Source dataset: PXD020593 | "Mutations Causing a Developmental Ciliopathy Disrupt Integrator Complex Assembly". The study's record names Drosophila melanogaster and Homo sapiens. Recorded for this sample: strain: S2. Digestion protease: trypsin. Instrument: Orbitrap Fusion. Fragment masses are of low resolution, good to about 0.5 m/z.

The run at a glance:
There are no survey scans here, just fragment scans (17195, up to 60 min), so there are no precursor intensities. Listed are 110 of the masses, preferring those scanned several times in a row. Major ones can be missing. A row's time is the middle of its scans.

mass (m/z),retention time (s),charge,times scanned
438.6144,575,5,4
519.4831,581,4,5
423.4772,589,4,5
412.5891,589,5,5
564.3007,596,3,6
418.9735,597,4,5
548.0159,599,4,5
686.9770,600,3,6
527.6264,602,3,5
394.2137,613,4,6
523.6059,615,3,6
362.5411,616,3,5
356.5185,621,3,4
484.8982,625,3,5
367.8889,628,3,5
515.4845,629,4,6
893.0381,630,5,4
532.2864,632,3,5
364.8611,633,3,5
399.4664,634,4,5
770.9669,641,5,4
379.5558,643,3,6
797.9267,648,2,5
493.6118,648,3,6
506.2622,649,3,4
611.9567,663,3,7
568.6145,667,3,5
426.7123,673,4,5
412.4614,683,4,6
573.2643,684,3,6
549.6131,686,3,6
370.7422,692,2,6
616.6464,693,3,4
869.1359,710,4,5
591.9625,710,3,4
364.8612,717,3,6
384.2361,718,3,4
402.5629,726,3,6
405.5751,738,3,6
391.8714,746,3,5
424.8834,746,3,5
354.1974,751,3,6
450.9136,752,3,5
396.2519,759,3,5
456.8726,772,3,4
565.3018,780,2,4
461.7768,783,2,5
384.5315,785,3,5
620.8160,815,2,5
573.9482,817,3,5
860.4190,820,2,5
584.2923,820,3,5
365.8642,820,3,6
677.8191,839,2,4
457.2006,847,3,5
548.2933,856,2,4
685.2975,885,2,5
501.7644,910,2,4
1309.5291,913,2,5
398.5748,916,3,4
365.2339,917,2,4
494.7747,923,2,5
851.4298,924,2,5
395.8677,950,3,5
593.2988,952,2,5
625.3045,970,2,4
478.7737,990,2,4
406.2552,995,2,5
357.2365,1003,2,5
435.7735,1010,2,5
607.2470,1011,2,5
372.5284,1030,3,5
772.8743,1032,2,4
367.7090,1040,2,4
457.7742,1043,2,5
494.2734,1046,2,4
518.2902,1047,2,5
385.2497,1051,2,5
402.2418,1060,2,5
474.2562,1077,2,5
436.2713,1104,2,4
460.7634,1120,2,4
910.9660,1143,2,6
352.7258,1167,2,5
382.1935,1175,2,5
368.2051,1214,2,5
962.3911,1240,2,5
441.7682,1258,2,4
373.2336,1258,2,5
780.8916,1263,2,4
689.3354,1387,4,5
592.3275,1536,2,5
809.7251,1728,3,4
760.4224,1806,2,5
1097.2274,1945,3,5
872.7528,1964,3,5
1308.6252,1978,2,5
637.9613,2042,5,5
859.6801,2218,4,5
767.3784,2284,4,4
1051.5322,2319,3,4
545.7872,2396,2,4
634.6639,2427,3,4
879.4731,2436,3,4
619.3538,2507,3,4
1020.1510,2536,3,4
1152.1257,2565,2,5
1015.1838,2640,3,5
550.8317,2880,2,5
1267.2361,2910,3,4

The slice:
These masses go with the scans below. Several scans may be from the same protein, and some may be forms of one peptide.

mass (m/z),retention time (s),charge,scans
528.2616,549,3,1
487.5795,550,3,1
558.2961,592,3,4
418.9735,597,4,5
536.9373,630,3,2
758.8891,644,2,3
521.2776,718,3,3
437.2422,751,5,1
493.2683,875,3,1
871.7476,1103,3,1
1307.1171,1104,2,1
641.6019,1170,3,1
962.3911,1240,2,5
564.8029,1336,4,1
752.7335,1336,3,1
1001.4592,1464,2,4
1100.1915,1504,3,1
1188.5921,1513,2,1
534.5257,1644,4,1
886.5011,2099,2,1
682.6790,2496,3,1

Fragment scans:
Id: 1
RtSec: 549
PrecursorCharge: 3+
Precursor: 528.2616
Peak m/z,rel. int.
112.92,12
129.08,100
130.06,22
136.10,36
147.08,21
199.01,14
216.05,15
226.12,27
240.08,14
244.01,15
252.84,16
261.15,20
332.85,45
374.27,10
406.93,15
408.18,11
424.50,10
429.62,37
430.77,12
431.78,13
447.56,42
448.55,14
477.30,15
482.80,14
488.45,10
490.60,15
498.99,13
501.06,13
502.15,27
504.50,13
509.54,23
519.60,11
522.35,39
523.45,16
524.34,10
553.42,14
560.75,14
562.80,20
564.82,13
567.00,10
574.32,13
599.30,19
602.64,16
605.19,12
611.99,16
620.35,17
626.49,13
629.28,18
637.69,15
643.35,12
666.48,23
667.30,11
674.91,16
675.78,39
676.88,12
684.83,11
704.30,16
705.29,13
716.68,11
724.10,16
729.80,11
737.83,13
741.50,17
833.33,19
Fragment matches: 147.08 y1 +K, 261.15 y2 +N, 374.27 y3 +I, 502.15 y4 +K, 704.30 y6 +SD, 833.33 y7 +E, 562.80 y9^2 +YK, 620.35 y10^2 +D, 741.50 y12^2 +NQ, 216.05 b2 +TN, 129.08 y1-H2O, 244.01 y2-NH3, 599.30 y5-H2O, 199.01 b2-NH3, 605.19 b10^2 or b5-NH3, 522.35 parent-H2O^3, 136.10 Y immonium
Putative peptide: TNQDYKESDKINK
Confidence in the match: 99%
Protein: Eukaryotic initiation factor 4B (eIF4B, Q7PLL3)

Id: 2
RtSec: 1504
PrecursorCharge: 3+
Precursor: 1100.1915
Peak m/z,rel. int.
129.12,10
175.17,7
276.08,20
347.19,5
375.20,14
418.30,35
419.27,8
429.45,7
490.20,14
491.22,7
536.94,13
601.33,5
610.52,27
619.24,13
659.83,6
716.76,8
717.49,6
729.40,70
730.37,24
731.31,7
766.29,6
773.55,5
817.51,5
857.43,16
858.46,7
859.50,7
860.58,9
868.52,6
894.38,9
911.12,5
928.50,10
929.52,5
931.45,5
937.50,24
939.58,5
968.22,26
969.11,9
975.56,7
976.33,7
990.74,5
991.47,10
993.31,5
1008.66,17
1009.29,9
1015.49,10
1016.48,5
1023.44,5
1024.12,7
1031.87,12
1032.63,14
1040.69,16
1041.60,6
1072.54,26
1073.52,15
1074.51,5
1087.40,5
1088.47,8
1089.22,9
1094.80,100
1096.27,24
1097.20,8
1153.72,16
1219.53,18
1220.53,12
Fragment matches: 175.17 y1 +R, 418.30 y4 +TAA, 729.40 y7 +PVD, 857.43 y8 +K, 429.45 y8^2, 928.50 y9 +A, 1015.49 y10 +S, 1072.54 y11 +G, 536.94 y11^2, 610.52 y12^2 +F, 659.83 y13^2 +V, 773.55 y15^2 +LN, 860.58 y17^2 +SS, 911.12 y18^2 +T, 939.58 y19^2 +G, 968.22 y20^2 +G, 1096.27 y22^2 +KQ, 1153.72 y23^2 +D, 894.38 y26^3 +FNL, 937.50 y27^3 +E, 1008.66 y29^3 +VD, 276.08 b2 +C(+57.02)D, 375.20 b3 +V, 490.20 b4 +D, 619.24 b5 +E, 766.29 b6 +F, 993.31 b8 +NL, 1040.69 b19^2, 868.52 b16-H2O^2, 347.19 a3, 1219.53 b10-NH3 or y12, 419.27 y4+i, 730.37 y7+i, 858.46 y8+i, 929.52 y9+i, 1016.48 y10+i, 1073.52 y11+i
Putative peptide: C(+57.02)DVDEFNLDKQGGTSSLNVFGSAKPVDTAAR
Confidence in the match: 99%
Protein: Eukaryotic initiation factor 4B (eIF4B, Q7PLL3)

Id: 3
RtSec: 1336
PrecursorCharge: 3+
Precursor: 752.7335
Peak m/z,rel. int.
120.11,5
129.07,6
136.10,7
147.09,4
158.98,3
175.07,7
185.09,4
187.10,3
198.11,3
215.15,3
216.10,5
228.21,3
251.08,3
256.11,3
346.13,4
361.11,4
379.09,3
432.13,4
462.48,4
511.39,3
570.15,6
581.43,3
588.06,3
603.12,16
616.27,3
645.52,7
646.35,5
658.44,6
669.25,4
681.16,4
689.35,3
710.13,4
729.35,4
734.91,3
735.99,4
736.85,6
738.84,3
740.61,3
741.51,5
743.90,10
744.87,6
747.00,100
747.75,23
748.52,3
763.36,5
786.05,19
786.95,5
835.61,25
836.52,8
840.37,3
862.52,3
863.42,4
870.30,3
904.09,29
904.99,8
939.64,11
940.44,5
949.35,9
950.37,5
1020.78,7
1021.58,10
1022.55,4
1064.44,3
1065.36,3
Fragment matches: 175.07 y1 +R, 616.27 y5, 763.36 y6 +F, 949.35 y8 +SV, 786.05 y14^2, 835.61 y15^2 +V, 904.09 y16^2 +H, 603.12 y16^3, 939.64 y17^2 +A, 216.10 b2 +QS, 379.09 b3 +Y, 747.75 b14^2, 198.11 b2-H2O, 361.11 b3-H2O, 570.15 b5-NH3, 669.25 b6-NH3, 747.00 parent-H2O^3, 120.11 F immonium, 136.10 Y immonium, 950.37 y8+i
Putative peptide: QSYAHVVRPPGDSVFTLVQR
Confidence in the match: 99%
Protein: Ubiquitin carboxyl-terminal hydrolase 39 (Usp39, Q9VWP1)

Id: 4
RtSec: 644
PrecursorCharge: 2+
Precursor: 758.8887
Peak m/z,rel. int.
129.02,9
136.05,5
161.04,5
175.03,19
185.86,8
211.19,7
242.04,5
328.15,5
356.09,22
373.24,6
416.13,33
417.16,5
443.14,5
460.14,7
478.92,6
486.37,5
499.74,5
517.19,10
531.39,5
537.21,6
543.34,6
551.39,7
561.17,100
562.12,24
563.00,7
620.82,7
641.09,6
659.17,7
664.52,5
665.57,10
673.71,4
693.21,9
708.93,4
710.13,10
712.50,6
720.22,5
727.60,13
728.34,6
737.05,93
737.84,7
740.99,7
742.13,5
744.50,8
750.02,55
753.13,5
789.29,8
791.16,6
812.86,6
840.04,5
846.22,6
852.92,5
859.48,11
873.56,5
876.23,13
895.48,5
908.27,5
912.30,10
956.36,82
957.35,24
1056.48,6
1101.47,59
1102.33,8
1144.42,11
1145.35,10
Fragment matches: 175.03 y1 +R, 373.24 y3 +PT, 460.14 y4 +S, 561.17 y5 +T, 789.29 y7 +ID, 876.23 y8 +S, 1101.47 y10 +PQ, 416.13 b4, 641.09 b6 +PQ, 728.34 b7 +S, 956.36 b9 +ID, 1144.42 b11 +TS, 356.09 y3-NH3, 443.14 y4-NH3, 659.17 y6-NH3, 242.04 b3-H2O, 710.13 b7-H2O, 161.04 a2, 750.02 parent-H2O^2, 417.16 b4+i, 562.12 y5+i, 957.35 b9+i, 1102.33 y10+i, 1145.35 b11+i
Putative peptide: TSARPQSIDTSPTR
Confidence in the match: 99%
Protein: Eukaryotic initiation factor 4B (eIF4B, Q7PLL3)

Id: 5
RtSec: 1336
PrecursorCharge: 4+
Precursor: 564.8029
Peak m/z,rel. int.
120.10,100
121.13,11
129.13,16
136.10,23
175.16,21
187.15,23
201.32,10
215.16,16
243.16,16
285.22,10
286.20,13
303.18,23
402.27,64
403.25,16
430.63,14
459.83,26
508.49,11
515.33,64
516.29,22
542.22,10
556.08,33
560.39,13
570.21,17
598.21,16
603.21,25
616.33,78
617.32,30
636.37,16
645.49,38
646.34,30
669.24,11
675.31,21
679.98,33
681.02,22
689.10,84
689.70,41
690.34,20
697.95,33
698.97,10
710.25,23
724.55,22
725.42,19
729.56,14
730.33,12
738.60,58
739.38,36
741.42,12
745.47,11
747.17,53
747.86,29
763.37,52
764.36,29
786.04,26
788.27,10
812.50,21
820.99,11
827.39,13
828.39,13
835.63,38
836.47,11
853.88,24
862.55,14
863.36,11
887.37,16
The same neutral mass as scan 3, in a different charge state and at about the same time. The peaks in common include scan 3's y1, y5, y6, y14^2 and y15^2.
Fragment matches: 175.16 y1 +R, 303.18 y2 +Q, 402.27 y3 +V, 515.33 y4 +L, 616.33 y5 +T, 763.37 y6 +F, 862.55 y7 +V, 786.04 y14^2, 835.63 y15^2 +V, 697.95 b13^2, 747.17 b14^2 +V, 820.99 b15^2 +F, 286.20 y2-NH3, 745.47 y6-H2O, 570.21 b5-NH3, 645.49 b12-H2O^2, 738.60 b14-H2O^2, 120.10 F immonium, 136.10 Y immonium, 403.25 y3+i, 516.29 y4+i, 617.32 y5+i, 764.36 y6+i
Putative peptide: QSYAHVVRPPGDSVFTLVQR
Confidence in the match: 99%
Protein: Ubiquitin carboxyl-terminal hydrolase 39 (Usp39, Q9VWP1)

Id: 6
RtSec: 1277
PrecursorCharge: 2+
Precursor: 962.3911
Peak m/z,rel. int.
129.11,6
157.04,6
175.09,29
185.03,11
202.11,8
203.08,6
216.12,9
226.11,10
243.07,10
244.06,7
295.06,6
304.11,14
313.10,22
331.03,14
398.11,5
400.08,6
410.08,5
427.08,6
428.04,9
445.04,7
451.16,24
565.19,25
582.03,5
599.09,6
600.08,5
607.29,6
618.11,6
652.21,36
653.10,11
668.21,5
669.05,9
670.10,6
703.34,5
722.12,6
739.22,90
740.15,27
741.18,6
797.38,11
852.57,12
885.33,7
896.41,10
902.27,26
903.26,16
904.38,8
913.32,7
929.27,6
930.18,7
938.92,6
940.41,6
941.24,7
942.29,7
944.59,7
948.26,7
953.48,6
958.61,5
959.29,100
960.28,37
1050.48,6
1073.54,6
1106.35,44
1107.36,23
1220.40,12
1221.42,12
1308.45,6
Fragment matches: 175.09 y1 +R, 304.11 y2 +E, 451.16 y3 +F, 565.19 y4 +N, 652.21 y5 +S, 739.22 y6 +S, 902.27 y7 +Y, 959.29 y8 +G, 1106.35 y9 +F, 1221.42 y10 +N(+0.98), 1308.45 y11 +S, 797.38 y14^2 +NNG, 331.03 b3 +DSQ, 445.04 b4 +N, 157.04 y1-H2O, 885.33 y7-NH3, 941.24 y8-H2O, 942.29 y8-NH3, 185.03 b2-H2O, 313.10 b3-H2O, 427.08 b4-H2O, 428.04 b4-NH3, 599.09 b6-NH3, 948.26 b9-NH3, 953.48 parent-H2O^2, 653.10 y5+i, 740.15 y6+i, 903.26 y7+i, 960.28 y8+i, 1107.36 y9+i
Putative peptide: DSQNNGSN(+0.98)FGYSSNFER
Confidence in the match: 65%
Competing matches: DSQNN(+0.98)GSNFGYSSNFER - 25%
Same sequence; the site is what is uncertain.
Protein: Eukaryotic initiation factor 4B (eIF4B, Q7PLL3)

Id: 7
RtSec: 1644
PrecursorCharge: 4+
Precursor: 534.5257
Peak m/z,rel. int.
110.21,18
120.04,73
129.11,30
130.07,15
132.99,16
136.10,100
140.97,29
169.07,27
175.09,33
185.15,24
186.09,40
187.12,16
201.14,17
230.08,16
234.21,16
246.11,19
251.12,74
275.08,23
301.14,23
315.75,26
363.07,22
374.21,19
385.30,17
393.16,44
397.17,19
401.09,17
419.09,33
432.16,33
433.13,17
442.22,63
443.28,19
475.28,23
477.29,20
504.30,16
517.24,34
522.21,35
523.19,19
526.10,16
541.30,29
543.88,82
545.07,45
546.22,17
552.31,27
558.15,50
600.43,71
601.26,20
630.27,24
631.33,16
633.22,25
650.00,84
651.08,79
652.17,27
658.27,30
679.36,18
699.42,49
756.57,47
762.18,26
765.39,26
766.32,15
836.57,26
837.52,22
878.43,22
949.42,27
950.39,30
Fragment matches: 175.09 y1 +R, 385.30 y3 +PL, 442.22 y4 +G, 541.30 y5 +V, 765.39 y7 +SH, 878.43 y8 +L, 949.42 y9 +A, 475.28 y9^2, 543.88 y10^2 +H, 363.07 y10^3, 600.43 y11^2 +L, 650.00 y12^2 +V, 699.42 y13^2 +V, 756.57 y14^2 +N, 836.57 y15^2 +C(+57.02), 558.15 y15^3, 186.09 b2 +AN, 301.14 b3 +D, 169.07 b2-NH3, 110.21 H immonium, 136.10 Y immonium, 443.28 y4+i, 766.32 y7+i
Putative peptide: ANDYC(+57.02)NVVLHALSHVGPLR
Confidence in the match: 99%
Protein: Ubiquitin carboxyl-terminal hydrolase 39 (Usp39, Q9VWP1)

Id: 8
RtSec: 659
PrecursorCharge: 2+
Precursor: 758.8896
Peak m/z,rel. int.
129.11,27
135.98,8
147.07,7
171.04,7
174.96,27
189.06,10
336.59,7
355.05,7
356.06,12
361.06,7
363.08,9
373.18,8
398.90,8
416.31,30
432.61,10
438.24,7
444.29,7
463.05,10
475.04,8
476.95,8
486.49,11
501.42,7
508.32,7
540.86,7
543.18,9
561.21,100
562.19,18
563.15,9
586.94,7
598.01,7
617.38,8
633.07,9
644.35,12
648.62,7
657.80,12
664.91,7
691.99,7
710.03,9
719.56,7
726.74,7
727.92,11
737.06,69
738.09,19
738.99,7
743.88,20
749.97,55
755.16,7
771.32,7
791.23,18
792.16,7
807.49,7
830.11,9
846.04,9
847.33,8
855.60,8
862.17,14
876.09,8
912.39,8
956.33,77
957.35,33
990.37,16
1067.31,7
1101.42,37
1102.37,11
The same precursor as scan 4 and at about the same time. The peaks in common include that scan's b9, y1, y3, y5 and y10.
Fragment matches: 174.96 y1 +R, 373.18 y3 +PT, 561.21 y5 +TS, 1101.42 y10, 664.91 y12^2 +AR, 189.06 b2 +TS, 956.33 b9, 355.05 y3-H2O, 356.06 y3-NH3, 543.18 y5-H2O, 771.32 y7-H2O, 171.04 b2-H2O, 749.97 parent-H2O^2, 562.19 y5+i, 957.35 b9+i, 1102.37 y10+i
Putative peptide: TSARPQSIDTSPTR
Confidence in the match: 99%
Protein: Eukaryotic initiation factor 4B (eIF4B, Q7PLL3)

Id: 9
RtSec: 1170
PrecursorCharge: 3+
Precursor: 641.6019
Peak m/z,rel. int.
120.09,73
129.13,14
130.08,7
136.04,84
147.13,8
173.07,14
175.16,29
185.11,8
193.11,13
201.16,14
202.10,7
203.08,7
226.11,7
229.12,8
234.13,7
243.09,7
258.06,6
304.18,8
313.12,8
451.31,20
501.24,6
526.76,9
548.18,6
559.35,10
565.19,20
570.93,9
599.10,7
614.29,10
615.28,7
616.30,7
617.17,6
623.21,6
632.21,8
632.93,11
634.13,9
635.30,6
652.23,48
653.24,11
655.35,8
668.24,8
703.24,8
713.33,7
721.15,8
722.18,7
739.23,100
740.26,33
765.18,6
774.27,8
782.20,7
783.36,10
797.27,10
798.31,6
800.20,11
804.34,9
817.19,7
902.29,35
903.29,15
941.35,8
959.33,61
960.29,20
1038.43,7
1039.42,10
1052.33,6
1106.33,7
Fragment matches: 175.16 y1 +R, 304.18 y2 +E, 226.11 y3^2 +F, 565.19 y4 +N, 652.23 y5 +S, 739.23 y6 +S, 902.29 y7 +Y, 959.33 y8 +G, 1106.33 y9 +F, 797.27 y14^2, 203.08 b2 +DS, 703.24 b7, 817.19 b8 +N, 548.18 y4-NH3, 941.35 y8-H2O, 313.12 b3-H2O, 599.10 b6-NH3, 800.20 b8-NH3, 120.09 F immonium, 136.04 Y immonium, 653.24 y5+i, 740.26 y6+i, 903.29 y7+i, 960.29 y8+i
Putative peptide: DSQNNGSNFGYSSNFER
Confidence in the match: 99%
Protein: Eukaryotic initiation factor 4B (eIF4B, Q7PLL3)

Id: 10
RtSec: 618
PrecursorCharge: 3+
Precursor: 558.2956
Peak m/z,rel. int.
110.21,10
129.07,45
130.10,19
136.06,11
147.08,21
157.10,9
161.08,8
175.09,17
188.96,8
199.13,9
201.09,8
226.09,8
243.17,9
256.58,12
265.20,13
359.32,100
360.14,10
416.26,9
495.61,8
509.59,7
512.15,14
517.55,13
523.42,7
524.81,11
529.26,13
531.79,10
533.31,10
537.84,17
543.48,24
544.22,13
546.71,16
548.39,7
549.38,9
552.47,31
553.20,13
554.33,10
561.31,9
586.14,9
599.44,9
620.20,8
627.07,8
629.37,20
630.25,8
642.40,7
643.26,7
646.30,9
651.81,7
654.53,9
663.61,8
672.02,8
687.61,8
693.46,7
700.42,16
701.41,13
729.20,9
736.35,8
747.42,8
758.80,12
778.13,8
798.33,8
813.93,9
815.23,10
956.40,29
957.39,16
Against scan 8, the neutral mass is about 156.10 Da heavier. Recurring here: that scan's b2, b9 and y1.
Fragment matches: 175.09 y1 +R, 265.20 y4^2 +PTR, 359.32 y6^2 +TS, 629.37 y11^2, 524.81 y14^3 +SAR, 188.96 b2 +TS, 416.26 b4 +AR, 956.40 b9, 672.02 b13^2, 157.10 y1-H2O, 512.15 y4-NH3, 620.20 y11-H2O^2, 161.08 a2, 529.26 y4 or b10^2, 552.47 parent-H2O^3, 957.39 b9+i
Putative peptide: TSARPQSIDTSPTRR
Confidence in the match: 90%
Protein: Eukaryotic initiation factor 4B (eIF4B, Q7PLL3)

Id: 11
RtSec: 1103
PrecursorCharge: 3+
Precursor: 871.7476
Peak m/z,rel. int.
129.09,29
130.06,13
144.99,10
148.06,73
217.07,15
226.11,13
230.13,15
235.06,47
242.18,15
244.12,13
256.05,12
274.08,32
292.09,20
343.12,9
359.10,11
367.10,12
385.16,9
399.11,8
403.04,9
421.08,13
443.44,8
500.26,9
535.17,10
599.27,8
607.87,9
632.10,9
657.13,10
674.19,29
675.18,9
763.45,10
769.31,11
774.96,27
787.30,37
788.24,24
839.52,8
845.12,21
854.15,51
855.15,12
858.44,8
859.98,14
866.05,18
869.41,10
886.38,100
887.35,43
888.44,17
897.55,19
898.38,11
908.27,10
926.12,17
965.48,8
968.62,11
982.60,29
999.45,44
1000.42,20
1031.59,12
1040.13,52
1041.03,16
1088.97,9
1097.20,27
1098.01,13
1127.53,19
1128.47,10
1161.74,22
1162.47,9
Fragment matches: 148.06 y1 +E, 235.06 y2 +S, 292.09 y3 +G, 421.08 y4 +E, 535.17 y5 +N, 230.13 b2 +KT, 674.19 b6, 787.30 b7 +L, 886.38 b8 +V, 443.44 b8^2, 999.45 b9 +L, 500.26 b9^2, 1127.53 b10 +Q, 607.87 b11^2 +S, 854.15 b15^2, 897.55 b16^2 +S, 926.12 b17^2 +G, 982.60 b18^2 +L, 1040.13 b19^2 +D, 1097.20 b20^2 +N, 1161.74 b21^2 +E, 774.96 b21^3, 274.08 y3-H2O, 403.04 y4-H2O, 632.10 y6-H2O, 769.31 b7-H2O, 869.41 b8-NH3, 858.44 a8, 657.13 y12^2 or b6-NH3, 675.18 b6+i, 788.24 b7+i, 887.35 b8+i, 1000.42 b9+i, 1128.47 b10+i
Putative peptide: KTSQNDLVLQSSNKYSGLDNEGSE
Confidence in the match: 99%
Protein: Eukaryotic initiation factor 4B (eIF4B, Q7PLL3)

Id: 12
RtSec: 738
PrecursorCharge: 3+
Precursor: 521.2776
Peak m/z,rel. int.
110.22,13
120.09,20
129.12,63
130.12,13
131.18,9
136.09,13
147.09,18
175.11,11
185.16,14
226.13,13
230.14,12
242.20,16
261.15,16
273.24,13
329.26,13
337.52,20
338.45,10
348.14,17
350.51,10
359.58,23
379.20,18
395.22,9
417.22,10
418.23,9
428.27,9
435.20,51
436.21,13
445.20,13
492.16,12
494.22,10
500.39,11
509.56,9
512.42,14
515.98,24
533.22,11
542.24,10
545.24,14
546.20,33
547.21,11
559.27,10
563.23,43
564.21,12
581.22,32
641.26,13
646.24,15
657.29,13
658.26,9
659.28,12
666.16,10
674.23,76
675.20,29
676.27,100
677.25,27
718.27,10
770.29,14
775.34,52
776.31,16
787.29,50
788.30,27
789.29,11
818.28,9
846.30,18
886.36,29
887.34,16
Relative to scan 11, this peptide measures about 1051.41 Da lighter. Shared peaks include scan 11's b2, b6, b7, b8 and b9^2.
Fragment matches: 147.09 y1 +K, 261.15 y2 +N, 348.14 y3 +S, 435.20 y4 +S, 563.23 y5 +Q, 676.27 y6 +L, 775.34 y7 +V, 230.14 b2 +KT, 445.20 b4 +SQ, 674.23 b6 +ND, 787.29 b7 +L, 886.36 b8 +V, 500.39 b9^2 +L, 129.12 y1-H2O, 545.24 y5-H2O, 546.20 y5-NH3, 659.28 y6-NH3, 542.24 b5-NH3, 646.24 a6, 417.22 a4 or y4-H2O, 559.27 b5 or y10^2, 436.21 y4+i, 547.21 y5-NH3+i, 675.20 b6+i, 677.25 y6+i, 776.31 y7+i, 788.30 b7+i, 887.34 b8+i
Putative peptide: KTSQNDLVLQSSNK
Confidence in the match: 99%
Protein: Eukaryotic initiation factor 4B (eIF4B, Q7PLL3)

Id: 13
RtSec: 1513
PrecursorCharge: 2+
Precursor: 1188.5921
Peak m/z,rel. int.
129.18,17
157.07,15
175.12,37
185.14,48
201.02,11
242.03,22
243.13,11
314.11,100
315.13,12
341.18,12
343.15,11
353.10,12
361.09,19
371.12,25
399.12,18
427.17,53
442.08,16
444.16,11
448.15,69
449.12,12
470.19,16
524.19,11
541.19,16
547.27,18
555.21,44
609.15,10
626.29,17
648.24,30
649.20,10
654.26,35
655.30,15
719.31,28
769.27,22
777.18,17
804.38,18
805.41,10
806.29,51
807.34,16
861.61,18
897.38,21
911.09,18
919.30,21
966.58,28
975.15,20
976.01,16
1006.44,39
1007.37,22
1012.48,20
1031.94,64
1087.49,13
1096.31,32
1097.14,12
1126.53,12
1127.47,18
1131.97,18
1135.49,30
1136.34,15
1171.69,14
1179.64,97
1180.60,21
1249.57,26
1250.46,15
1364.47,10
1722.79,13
Fragment matches: 175.12 y1 +R, 361.09 y2 +W, 448.15 y3 +S, 547.27 y4 +V, 648.24 y5 +T, 719.31 y6 +A, 806.29 y7 +S, 919.30 y8 +L, 1006.44 y9 +S, 1135.49 y10 +E, 1249.57 y11 +N, 1364.47 y12 +D, 804.38 y14^2 +KN(+0.98), 1722.79 y15 +D, 1031.94 y18^2 +LQV, 1096.31 y19^2 +E, 1131.97 y20^2 +A, 185.14 b2 +LA, 314.11 b3 +E, 427.17 b4 +L, 555.21 b5 +Q, 654.26 b6 +V, 769.27 b7 +D, 897.38 b8 +K, 1012.48 b9 +N(+0.98), 1127.47 b10 +D, 343.15 y2-H2O, 1087.49 y19-H2O^2, 399.12 a4, 626.29 a6, 157.07 a2 or y1-H2O, 1179.64 parent-H2O^2, 449.12 y3+i, 649.20 y5+i, 655.30 b6+i, 807.34 y7+i, 1007.37 y9+i, 1136.34 y10+i, 1250.46 y11+i
Putative peptide: LAELQVDKN(+0.98)DNESLSATVSWR
Confidence in the match: 95%
Protein: Eukaryotic initiation factor 4B (eIF4B, Q7PLL3)

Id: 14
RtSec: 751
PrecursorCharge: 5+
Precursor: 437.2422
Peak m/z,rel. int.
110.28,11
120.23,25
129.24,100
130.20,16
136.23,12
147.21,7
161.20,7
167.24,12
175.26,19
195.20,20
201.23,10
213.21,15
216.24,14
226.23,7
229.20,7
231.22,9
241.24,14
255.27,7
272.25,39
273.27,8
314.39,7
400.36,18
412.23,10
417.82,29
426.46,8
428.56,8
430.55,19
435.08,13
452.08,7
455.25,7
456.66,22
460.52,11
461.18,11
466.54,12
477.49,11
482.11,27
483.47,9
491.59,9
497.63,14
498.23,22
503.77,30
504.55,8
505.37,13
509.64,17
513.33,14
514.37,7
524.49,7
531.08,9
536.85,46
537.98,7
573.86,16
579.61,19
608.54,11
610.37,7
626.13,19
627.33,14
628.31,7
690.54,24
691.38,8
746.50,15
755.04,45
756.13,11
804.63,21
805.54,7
Fragment matches: 175.26 y1 +R, 272.25 y2 +P, 400.36 y3 +K, 513.33 y4 +L, 314.39 y5^2 +N, 435.08 y7^2 +KL, 626.13 y10^2 +ERP, 690.54 y11^2 +E, 755.04 y12^2 +E, 804.63 y13^2 +V, 536.85 y13^3, 255.27 y2-NH3, 610.37 y5-NH3, 241.24 b2-H2O, 231.22 a2
Putative peptide: EETSKVEEERPKLNLKPR
Confidence in the match: 99%
Protein: Eukaryotic initiation factor 4B (eIF4B, Q7PLL3)

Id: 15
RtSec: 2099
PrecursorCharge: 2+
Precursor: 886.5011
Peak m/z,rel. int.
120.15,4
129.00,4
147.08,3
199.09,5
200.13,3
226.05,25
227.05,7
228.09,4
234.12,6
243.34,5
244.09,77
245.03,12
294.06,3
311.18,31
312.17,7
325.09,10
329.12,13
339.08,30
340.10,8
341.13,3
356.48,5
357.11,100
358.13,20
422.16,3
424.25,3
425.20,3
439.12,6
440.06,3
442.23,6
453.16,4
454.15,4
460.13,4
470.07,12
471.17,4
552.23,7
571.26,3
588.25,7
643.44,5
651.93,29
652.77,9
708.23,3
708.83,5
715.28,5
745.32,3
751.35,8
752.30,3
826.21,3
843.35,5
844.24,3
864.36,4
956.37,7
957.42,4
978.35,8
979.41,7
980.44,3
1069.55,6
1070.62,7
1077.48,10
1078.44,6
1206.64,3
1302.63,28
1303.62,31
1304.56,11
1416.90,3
Fragment matches: 147.08 y1 +K, 234.12 y2 +S, 460.13 y4 +LL, 588.25 y5 +Q, 751.35 y6 +Y, 864.36 y7 +L, 978.35 y8 +N, 1077.48 y9 +V, 1302.63 y11 +PQ, 651.93 y11^2, 244.09 b2 +EN, 357.11 b3 +I, 470.07 b4 +I, 129.00 y1-H2O, 571.26 y5-NH3, 226.05 b2-H2O, 339.08 b3-H2O, 453.16 b4-NH3, 329.12 a3, 358.13 b3+i, 471.17 b4+i, 752.30 y6+i, 1078.44 y9+i
Putative peptide: ENIIPQVNLYQLLSK
Confidence in the match: 99%
Protein: Ubiquitin carboxyl-terminal hydrolase 39 (Usp39, Q9VWP1)

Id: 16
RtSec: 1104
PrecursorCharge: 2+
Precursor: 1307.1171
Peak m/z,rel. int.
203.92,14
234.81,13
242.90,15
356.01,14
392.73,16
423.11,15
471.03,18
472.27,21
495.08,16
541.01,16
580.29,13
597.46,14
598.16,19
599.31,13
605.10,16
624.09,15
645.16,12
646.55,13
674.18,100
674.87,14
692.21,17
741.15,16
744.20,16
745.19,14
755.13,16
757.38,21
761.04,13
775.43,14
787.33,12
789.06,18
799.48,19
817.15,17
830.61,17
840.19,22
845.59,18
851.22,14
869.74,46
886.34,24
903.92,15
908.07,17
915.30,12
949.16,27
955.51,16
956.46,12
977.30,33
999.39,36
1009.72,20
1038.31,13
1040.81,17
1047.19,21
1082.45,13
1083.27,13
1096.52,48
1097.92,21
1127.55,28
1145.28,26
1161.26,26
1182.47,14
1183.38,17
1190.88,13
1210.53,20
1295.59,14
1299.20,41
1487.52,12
The same neutral mass as scan 11, in a different charge state and at about the same time. Shared peaks include that scan's b6, b7, b8, b9, b10 and y2.
Fragment matches: 234.81 y2 +SE, 674.18 b6, 787.33 b7 +L, 886.34 b8 +V, 999.39 b9 +L, 1127.55 b10 +Q
Putative peptide: KTSQNDLVLQSSNKYSGLDNEGSE
Confidence in the match: 90%
Protein: Eukaryotic initiation factor 4B (eIF4B, Q7PLL3)

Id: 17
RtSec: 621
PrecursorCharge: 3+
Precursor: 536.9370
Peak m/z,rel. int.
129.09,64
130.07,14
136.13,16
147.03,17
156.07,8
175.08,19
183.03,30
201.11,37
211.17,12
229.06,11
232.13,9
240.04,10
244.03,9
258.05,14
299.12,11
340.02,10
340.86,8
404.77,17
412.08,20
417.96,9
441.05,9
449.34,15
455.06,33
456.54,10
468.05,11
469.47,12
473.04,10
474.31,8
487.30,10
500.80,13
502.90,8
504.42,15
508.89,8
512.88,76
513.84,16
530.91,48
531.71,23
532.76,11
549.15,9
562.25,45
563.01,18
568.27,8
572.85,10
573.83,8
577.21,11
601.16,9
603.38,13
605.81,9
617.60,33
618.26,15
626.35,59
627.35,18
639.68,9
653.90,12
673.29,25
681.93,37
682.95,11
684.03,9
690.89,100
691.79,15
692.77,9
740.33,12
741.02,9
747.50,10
Fragment matches: 175.08 y1 +R, 232.13 y2 +G, 404.77 y6^2, 469.47 y7^2 +E, 512.88 y8^2 +S, 562.25 y9^2 +V, 626.35 y10^2 +Q, 690.89 y11^2 +E, 740.33 y12^2 +V, 229.06 b2 +EV, 568.27 b5-NH3, 201.11 a2, 530.91 parent-H2O^3, 136.13 Y immonium
Putative peptide: EVEQVSEKYREGR
Confidence in the match: 99%
Protein: Eukaryotic initiation factor 4B (eIF4B, Q7PLL3)

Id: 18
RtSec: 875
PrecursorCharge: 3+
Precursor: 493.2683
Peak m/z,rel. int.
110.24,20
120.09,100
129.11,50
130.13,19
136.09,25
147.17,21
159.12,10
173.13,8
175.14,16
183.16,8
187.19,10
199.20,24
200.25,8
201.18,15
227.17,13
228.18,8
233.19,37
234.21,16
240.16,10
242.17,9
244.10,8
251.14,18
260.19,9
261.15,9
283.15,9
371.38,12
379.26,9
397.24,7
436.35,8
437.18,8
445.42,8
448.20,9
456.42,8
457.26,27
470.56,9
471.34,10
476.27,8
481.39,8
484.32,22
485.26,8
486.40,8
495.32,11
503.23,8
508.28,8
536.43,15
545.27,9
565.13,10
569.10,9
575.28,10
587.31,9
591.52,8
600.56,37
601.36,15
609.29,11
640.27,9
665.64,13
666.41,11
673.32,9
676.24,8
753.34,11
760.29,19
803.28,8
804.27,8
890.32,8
Fragment matches: 147.17 y1 +K, 260.19 y2 +L, 397.24 y3 +H, 199.20 y3^2, 640.27 y5 +DQ, 753.34 y6 +L, 890.32 y7 +H, 481.39 y8^2 +A, 545.27 y9^2 +Q, 609.29 y10^2 +Q, 129.11 y1-H2O, 242.17 y2-H2O, 379.26 y3-H2O, 508.28 y4-NH3, 233.19 a2, 600.56 y10-H2O^2 or b10-H2O^2, 110.24 H immonium, 120.09 F immonium
Putative peptide: FLQQAHLDQHLK
Confidence in the match: 99%
Protein: IP01388p (CG6911, Q9W4F9)

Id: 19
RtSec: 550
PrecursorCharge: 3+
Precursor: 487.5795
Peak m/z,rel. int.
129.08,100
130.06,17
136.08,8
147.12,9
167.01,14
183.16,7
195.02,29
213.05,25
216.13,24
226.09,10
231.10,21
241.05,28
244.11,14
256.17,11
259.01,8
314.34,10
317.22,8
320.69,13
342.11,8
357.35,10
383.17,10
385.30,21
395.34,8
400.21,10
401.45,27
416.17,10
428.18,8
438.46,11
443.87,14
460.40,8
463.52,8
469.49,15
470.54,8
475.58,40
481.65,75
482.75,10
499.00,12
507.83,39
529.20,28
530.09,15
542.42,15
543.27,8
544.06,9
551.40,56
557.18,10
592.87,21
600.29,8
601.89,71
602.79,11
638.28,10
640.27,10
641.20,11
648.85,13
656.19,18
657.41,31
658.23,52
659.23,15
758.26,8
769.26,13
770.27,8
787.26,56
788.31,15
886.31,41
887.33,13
Fragment matches: 147.12 y1 +K, 244.11 y2 +P, 400.21 y3 +R, 529.20 y4 +E, 658.23 y5 +E, 787.26 y6 +E, 886.31 y7 +V, 443.87 y7^2, 507.83 y8^2 +K, 551.40 y9^2 +S, 601.89 y10^2 +T, 259.01 b2 +EE, 129.08 y1-H2O, 226.09 y2-H2O, 383.17 y3-NH3, 640.27 y5-H2O, 641.20 y5-NH3, 241.05 b2-H2O, 342.11 b3-H2O, 557.18 b5-H2O, 600.29 b10-H2O^2, 657.41 y11-H2O^2 or b11^2, 481.65 parent-H2O^3, 659.23 y5+i, 788.31 y6+i, 887.33 y7+i
Putative peptide: EETSKVEEERPK
Confidence in the match: 99%
Protein: Eukaryotic initiation factor 4B (eIF4B, Q7PLL3)

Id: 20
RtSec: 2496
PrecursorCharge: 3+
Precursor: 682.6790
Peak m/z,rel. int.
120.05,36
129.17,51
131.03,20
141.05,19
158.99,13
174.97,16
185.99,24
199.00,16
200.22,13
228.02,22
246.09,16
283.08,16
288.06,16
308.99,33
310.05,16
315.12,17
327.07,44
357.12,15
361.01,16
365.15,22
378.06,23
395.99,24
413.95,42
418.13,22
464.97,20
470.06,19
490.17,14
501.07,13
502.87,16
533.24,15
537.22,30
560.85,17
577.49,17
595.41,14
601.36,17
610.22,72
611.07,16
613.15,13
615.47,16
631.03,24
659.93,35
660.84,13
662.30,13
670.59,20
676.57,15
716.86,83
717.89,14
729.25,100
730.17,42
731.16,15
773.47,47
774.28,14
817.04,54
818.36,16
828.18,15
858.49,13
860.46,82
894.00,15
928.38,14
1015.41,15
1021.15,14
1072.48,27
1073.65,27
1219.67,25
Relative to scan 2, the neutral mass is about 1252.54 Da lighter. Shared peaks include scan 2's y9, y10, y11, y11^2, y12^2, y13^2, y15^2 and y17^2.
Fragment matches: 174.97 y1 +R, 246.09 y2 +A, 158.99 y3^2 +A, 418.13 y4 +T, 533.24 y5 +D, 729.25 y7 +PV, 928.38 y9 +AK, 1015.41 y10 +S, 1072.48 y11 +G, 537.22 y11^2, 1219.67 y12 +F, 610.22 y12^2, 659.93 y13^2 +V, 716.86 y14^2 +N, 773.47 y15^2 +L, 817.04 y16^2 +S, 860.46 y17^2 +S, 327.07 b4, 413.95 b5 +S, 501.07 b6 +S, 595.41 b13^2, 228.02 y2-H2O, 308.99 b4-H2O, 395.99 b5-H2O, 141.05 a2, 676.57 parent-H2O^3, 120.05 F immonium, 730.17 y7+i
Putative peptide: (-17.03)-QGGTSSLNVFGSAKPVDTAAR
Confidence in the match: 99%
Protein: Eukaryotic initiation factor 4B (eIF4B, Q7PLL3)

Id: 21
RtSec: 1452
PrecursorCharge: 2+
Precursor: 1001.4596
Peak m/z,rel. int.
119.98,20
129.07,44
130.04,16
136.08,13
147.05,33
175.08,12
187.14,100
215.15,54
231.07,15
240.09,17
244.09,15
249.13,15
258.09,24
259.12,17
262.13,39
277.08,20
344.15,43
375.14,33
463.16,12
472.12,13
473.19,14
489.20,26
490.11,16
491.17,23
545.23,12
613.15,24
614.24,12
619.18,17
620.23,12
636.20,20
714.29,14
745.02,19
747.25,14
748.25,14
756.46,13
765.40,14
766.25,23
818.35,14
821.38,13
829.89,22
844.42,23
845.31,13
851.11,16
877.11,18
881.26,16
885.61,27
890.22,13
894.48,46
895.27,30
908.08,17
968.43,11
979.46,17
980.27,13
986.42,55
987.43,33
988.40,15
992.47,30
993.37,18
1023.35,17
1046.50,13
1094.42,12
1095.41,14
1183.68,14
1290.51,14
Fragment matches: 147.05 y1 +K, 262.13 y2 +D, 375.14 y3 +L, 489.20 y4 +N, 636.20 y5 +F, 765.40 y6 +E, 979.46 y8 +VD, 1094.42 y9 +D, 756.46 y12^2 +EKC(+57.02), 829.89 y13^2 +F, 894.48 y14^2 +E, 215.15 b2 +TI, 344.15 b3 +E, 491.17 b4 +F, 620.23 b5 +E, 1023.35 b8 +KC(+57.02)D, 129.07 y1-H2O, 244.09 y2-H2O, 473.19 b4-H2O, 187.14 a2, 463.16 a4, 747.25 y6-H2O or y12-H2O^2, 748.25 b6 or y6-NH3, 992.47 parent-H2O^2, 119.98 F immonium, 980.27 y8+i
Putative peptide: TIEFEKC(+57.02)DVDEFNLDK
Confidence in the match: 99%
Protein: Eukaryotic initiation factor 4B (eIF4B, Q7PLL3)

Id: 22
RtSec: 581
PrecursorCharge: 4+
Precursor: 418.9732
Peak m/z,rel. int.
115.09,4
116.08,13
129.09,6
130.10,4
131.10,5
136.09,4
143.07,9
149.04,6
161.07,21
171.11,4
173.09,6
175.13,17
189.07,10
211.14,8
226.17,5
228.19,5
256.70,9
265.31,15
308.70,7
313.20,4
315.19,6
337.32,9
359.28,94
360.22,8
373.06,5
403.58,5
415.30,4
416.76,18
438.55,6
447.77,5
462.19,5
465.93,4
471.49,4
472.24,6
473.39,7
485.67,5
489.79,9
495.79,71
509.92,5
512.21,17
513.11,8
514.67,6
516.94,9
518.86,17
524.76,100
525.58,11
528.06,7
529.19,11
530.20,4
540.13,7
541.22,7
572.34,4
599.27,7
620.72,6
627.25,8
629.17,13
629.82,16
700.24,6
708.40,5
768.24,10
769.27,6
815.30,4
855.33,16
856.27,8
The same neutral mass as scan 10, in a different charge state. Recurring here: that scan's b2, y1, y4^2, y6^2, y11^2 and y14^3.
Fragment matches: 175.13 y1 +R, 265.31 y4^2 +PTR, 359.28 y6^2 +TS, 416.76 y7^2 +D, 473.39 y8^2 +I, 516.94 y9^2 +S, 629.82 y11^2 +PQ, 495.79 y13^3 +AR, 524.76 y14^3 +S, 189.07 b2 +TS, 512.21 y4-NH3, 171.11 b2-H2O, 161.07 a2, 529.19 y4 or b10^2, 513.11 y4-NH3+i
Putative peptide: TSARPQSIDTSPTRR
Confidence in the match: 99%
Protein: Eukaryotic initiation factor 4B (eIF4B, Q7PLL3)

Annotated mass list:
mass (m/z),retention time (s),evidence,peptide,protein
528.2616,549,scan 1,TNQDYKESDKINK,eIF4B
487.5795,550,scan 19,EETSKVEEERPK,eIF4B
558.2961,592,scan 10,TSARPQSIDTSPTRR,eIF4B
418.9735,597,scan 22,TSARPQSIDTSPTRR,eIF4B
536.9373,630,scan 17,EVEQVSEKYREGR,eIF4B
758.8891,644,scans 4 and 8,TSARPQSIDTSPTR,eIF4B
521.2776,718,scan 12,KTSQNDLVLQSSNK,eIF4B
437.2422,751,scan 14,EETSKVEEERPKLNLKPR,eIF4B
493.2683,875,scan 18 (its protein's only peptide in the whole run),FLQQAHLDQHLK,IP01388p (Q9W4F9) (rests on one peptide)
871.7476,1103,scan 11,KTSQNDLVLQSSNKYSGLDNEGSE,eIF4B
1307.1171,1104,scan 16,KTSQNDLVLQSSNKYSGLDNEGSE,eIF4B
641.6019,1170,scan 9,DSQNNGSNFGYSSNFER,eIF4B
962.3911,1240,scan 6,DSQNNGSN(+0.98)FGYSSNFER (site uncertain),eIF4B
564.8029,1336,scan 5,QSYAHVVRPPGDSVFTLVQR,Usp39
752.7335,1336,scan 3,QSYAHVVRPPGDSVFTLVQR,Usp39
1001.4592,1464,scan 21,TIEFEKC(+57.02)DVDEFNLDK,eIF4B
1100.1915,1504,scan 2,C(+57.02)DVDEFNLDKQGGTSSLNVFGSAKPVDTAAR,eIF4B
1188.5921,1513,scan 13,LAELQVDKN(+0.98)DNESLSATVSWR,eIF4B
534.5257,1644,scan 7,ANDYC(+57.02)NVVLHALSHVGPLR,Usp39
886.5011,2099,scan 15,ENIIPQVNLYQLLSK,Usp39
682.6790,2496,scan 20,(-17.03)-QGGTSSLNVFGSAKPVDTAAR,eIF4B

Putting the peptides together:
- Scans 1, 2, 4, 6, 8, 9, 10, 11, 12, 13, 14, 16, 17, 19, 20, 21 and 22: 13 peptides of Eukaryotic initiation factor 4B (eIF4B, Q7PLL3). These scans cover residues 188-204, 227-254, 264-281, 290-326, 353-386 and 436-459 of its 459 residues.
- Scans 3, 5, 7 and 15: 3 peptides of Ubiquitin carboxyl-terminal hydrolase 39 (Usp39, Q9VWP1). These scans cover residues 166-184, 191-210 and 341-355 of its 494 residues.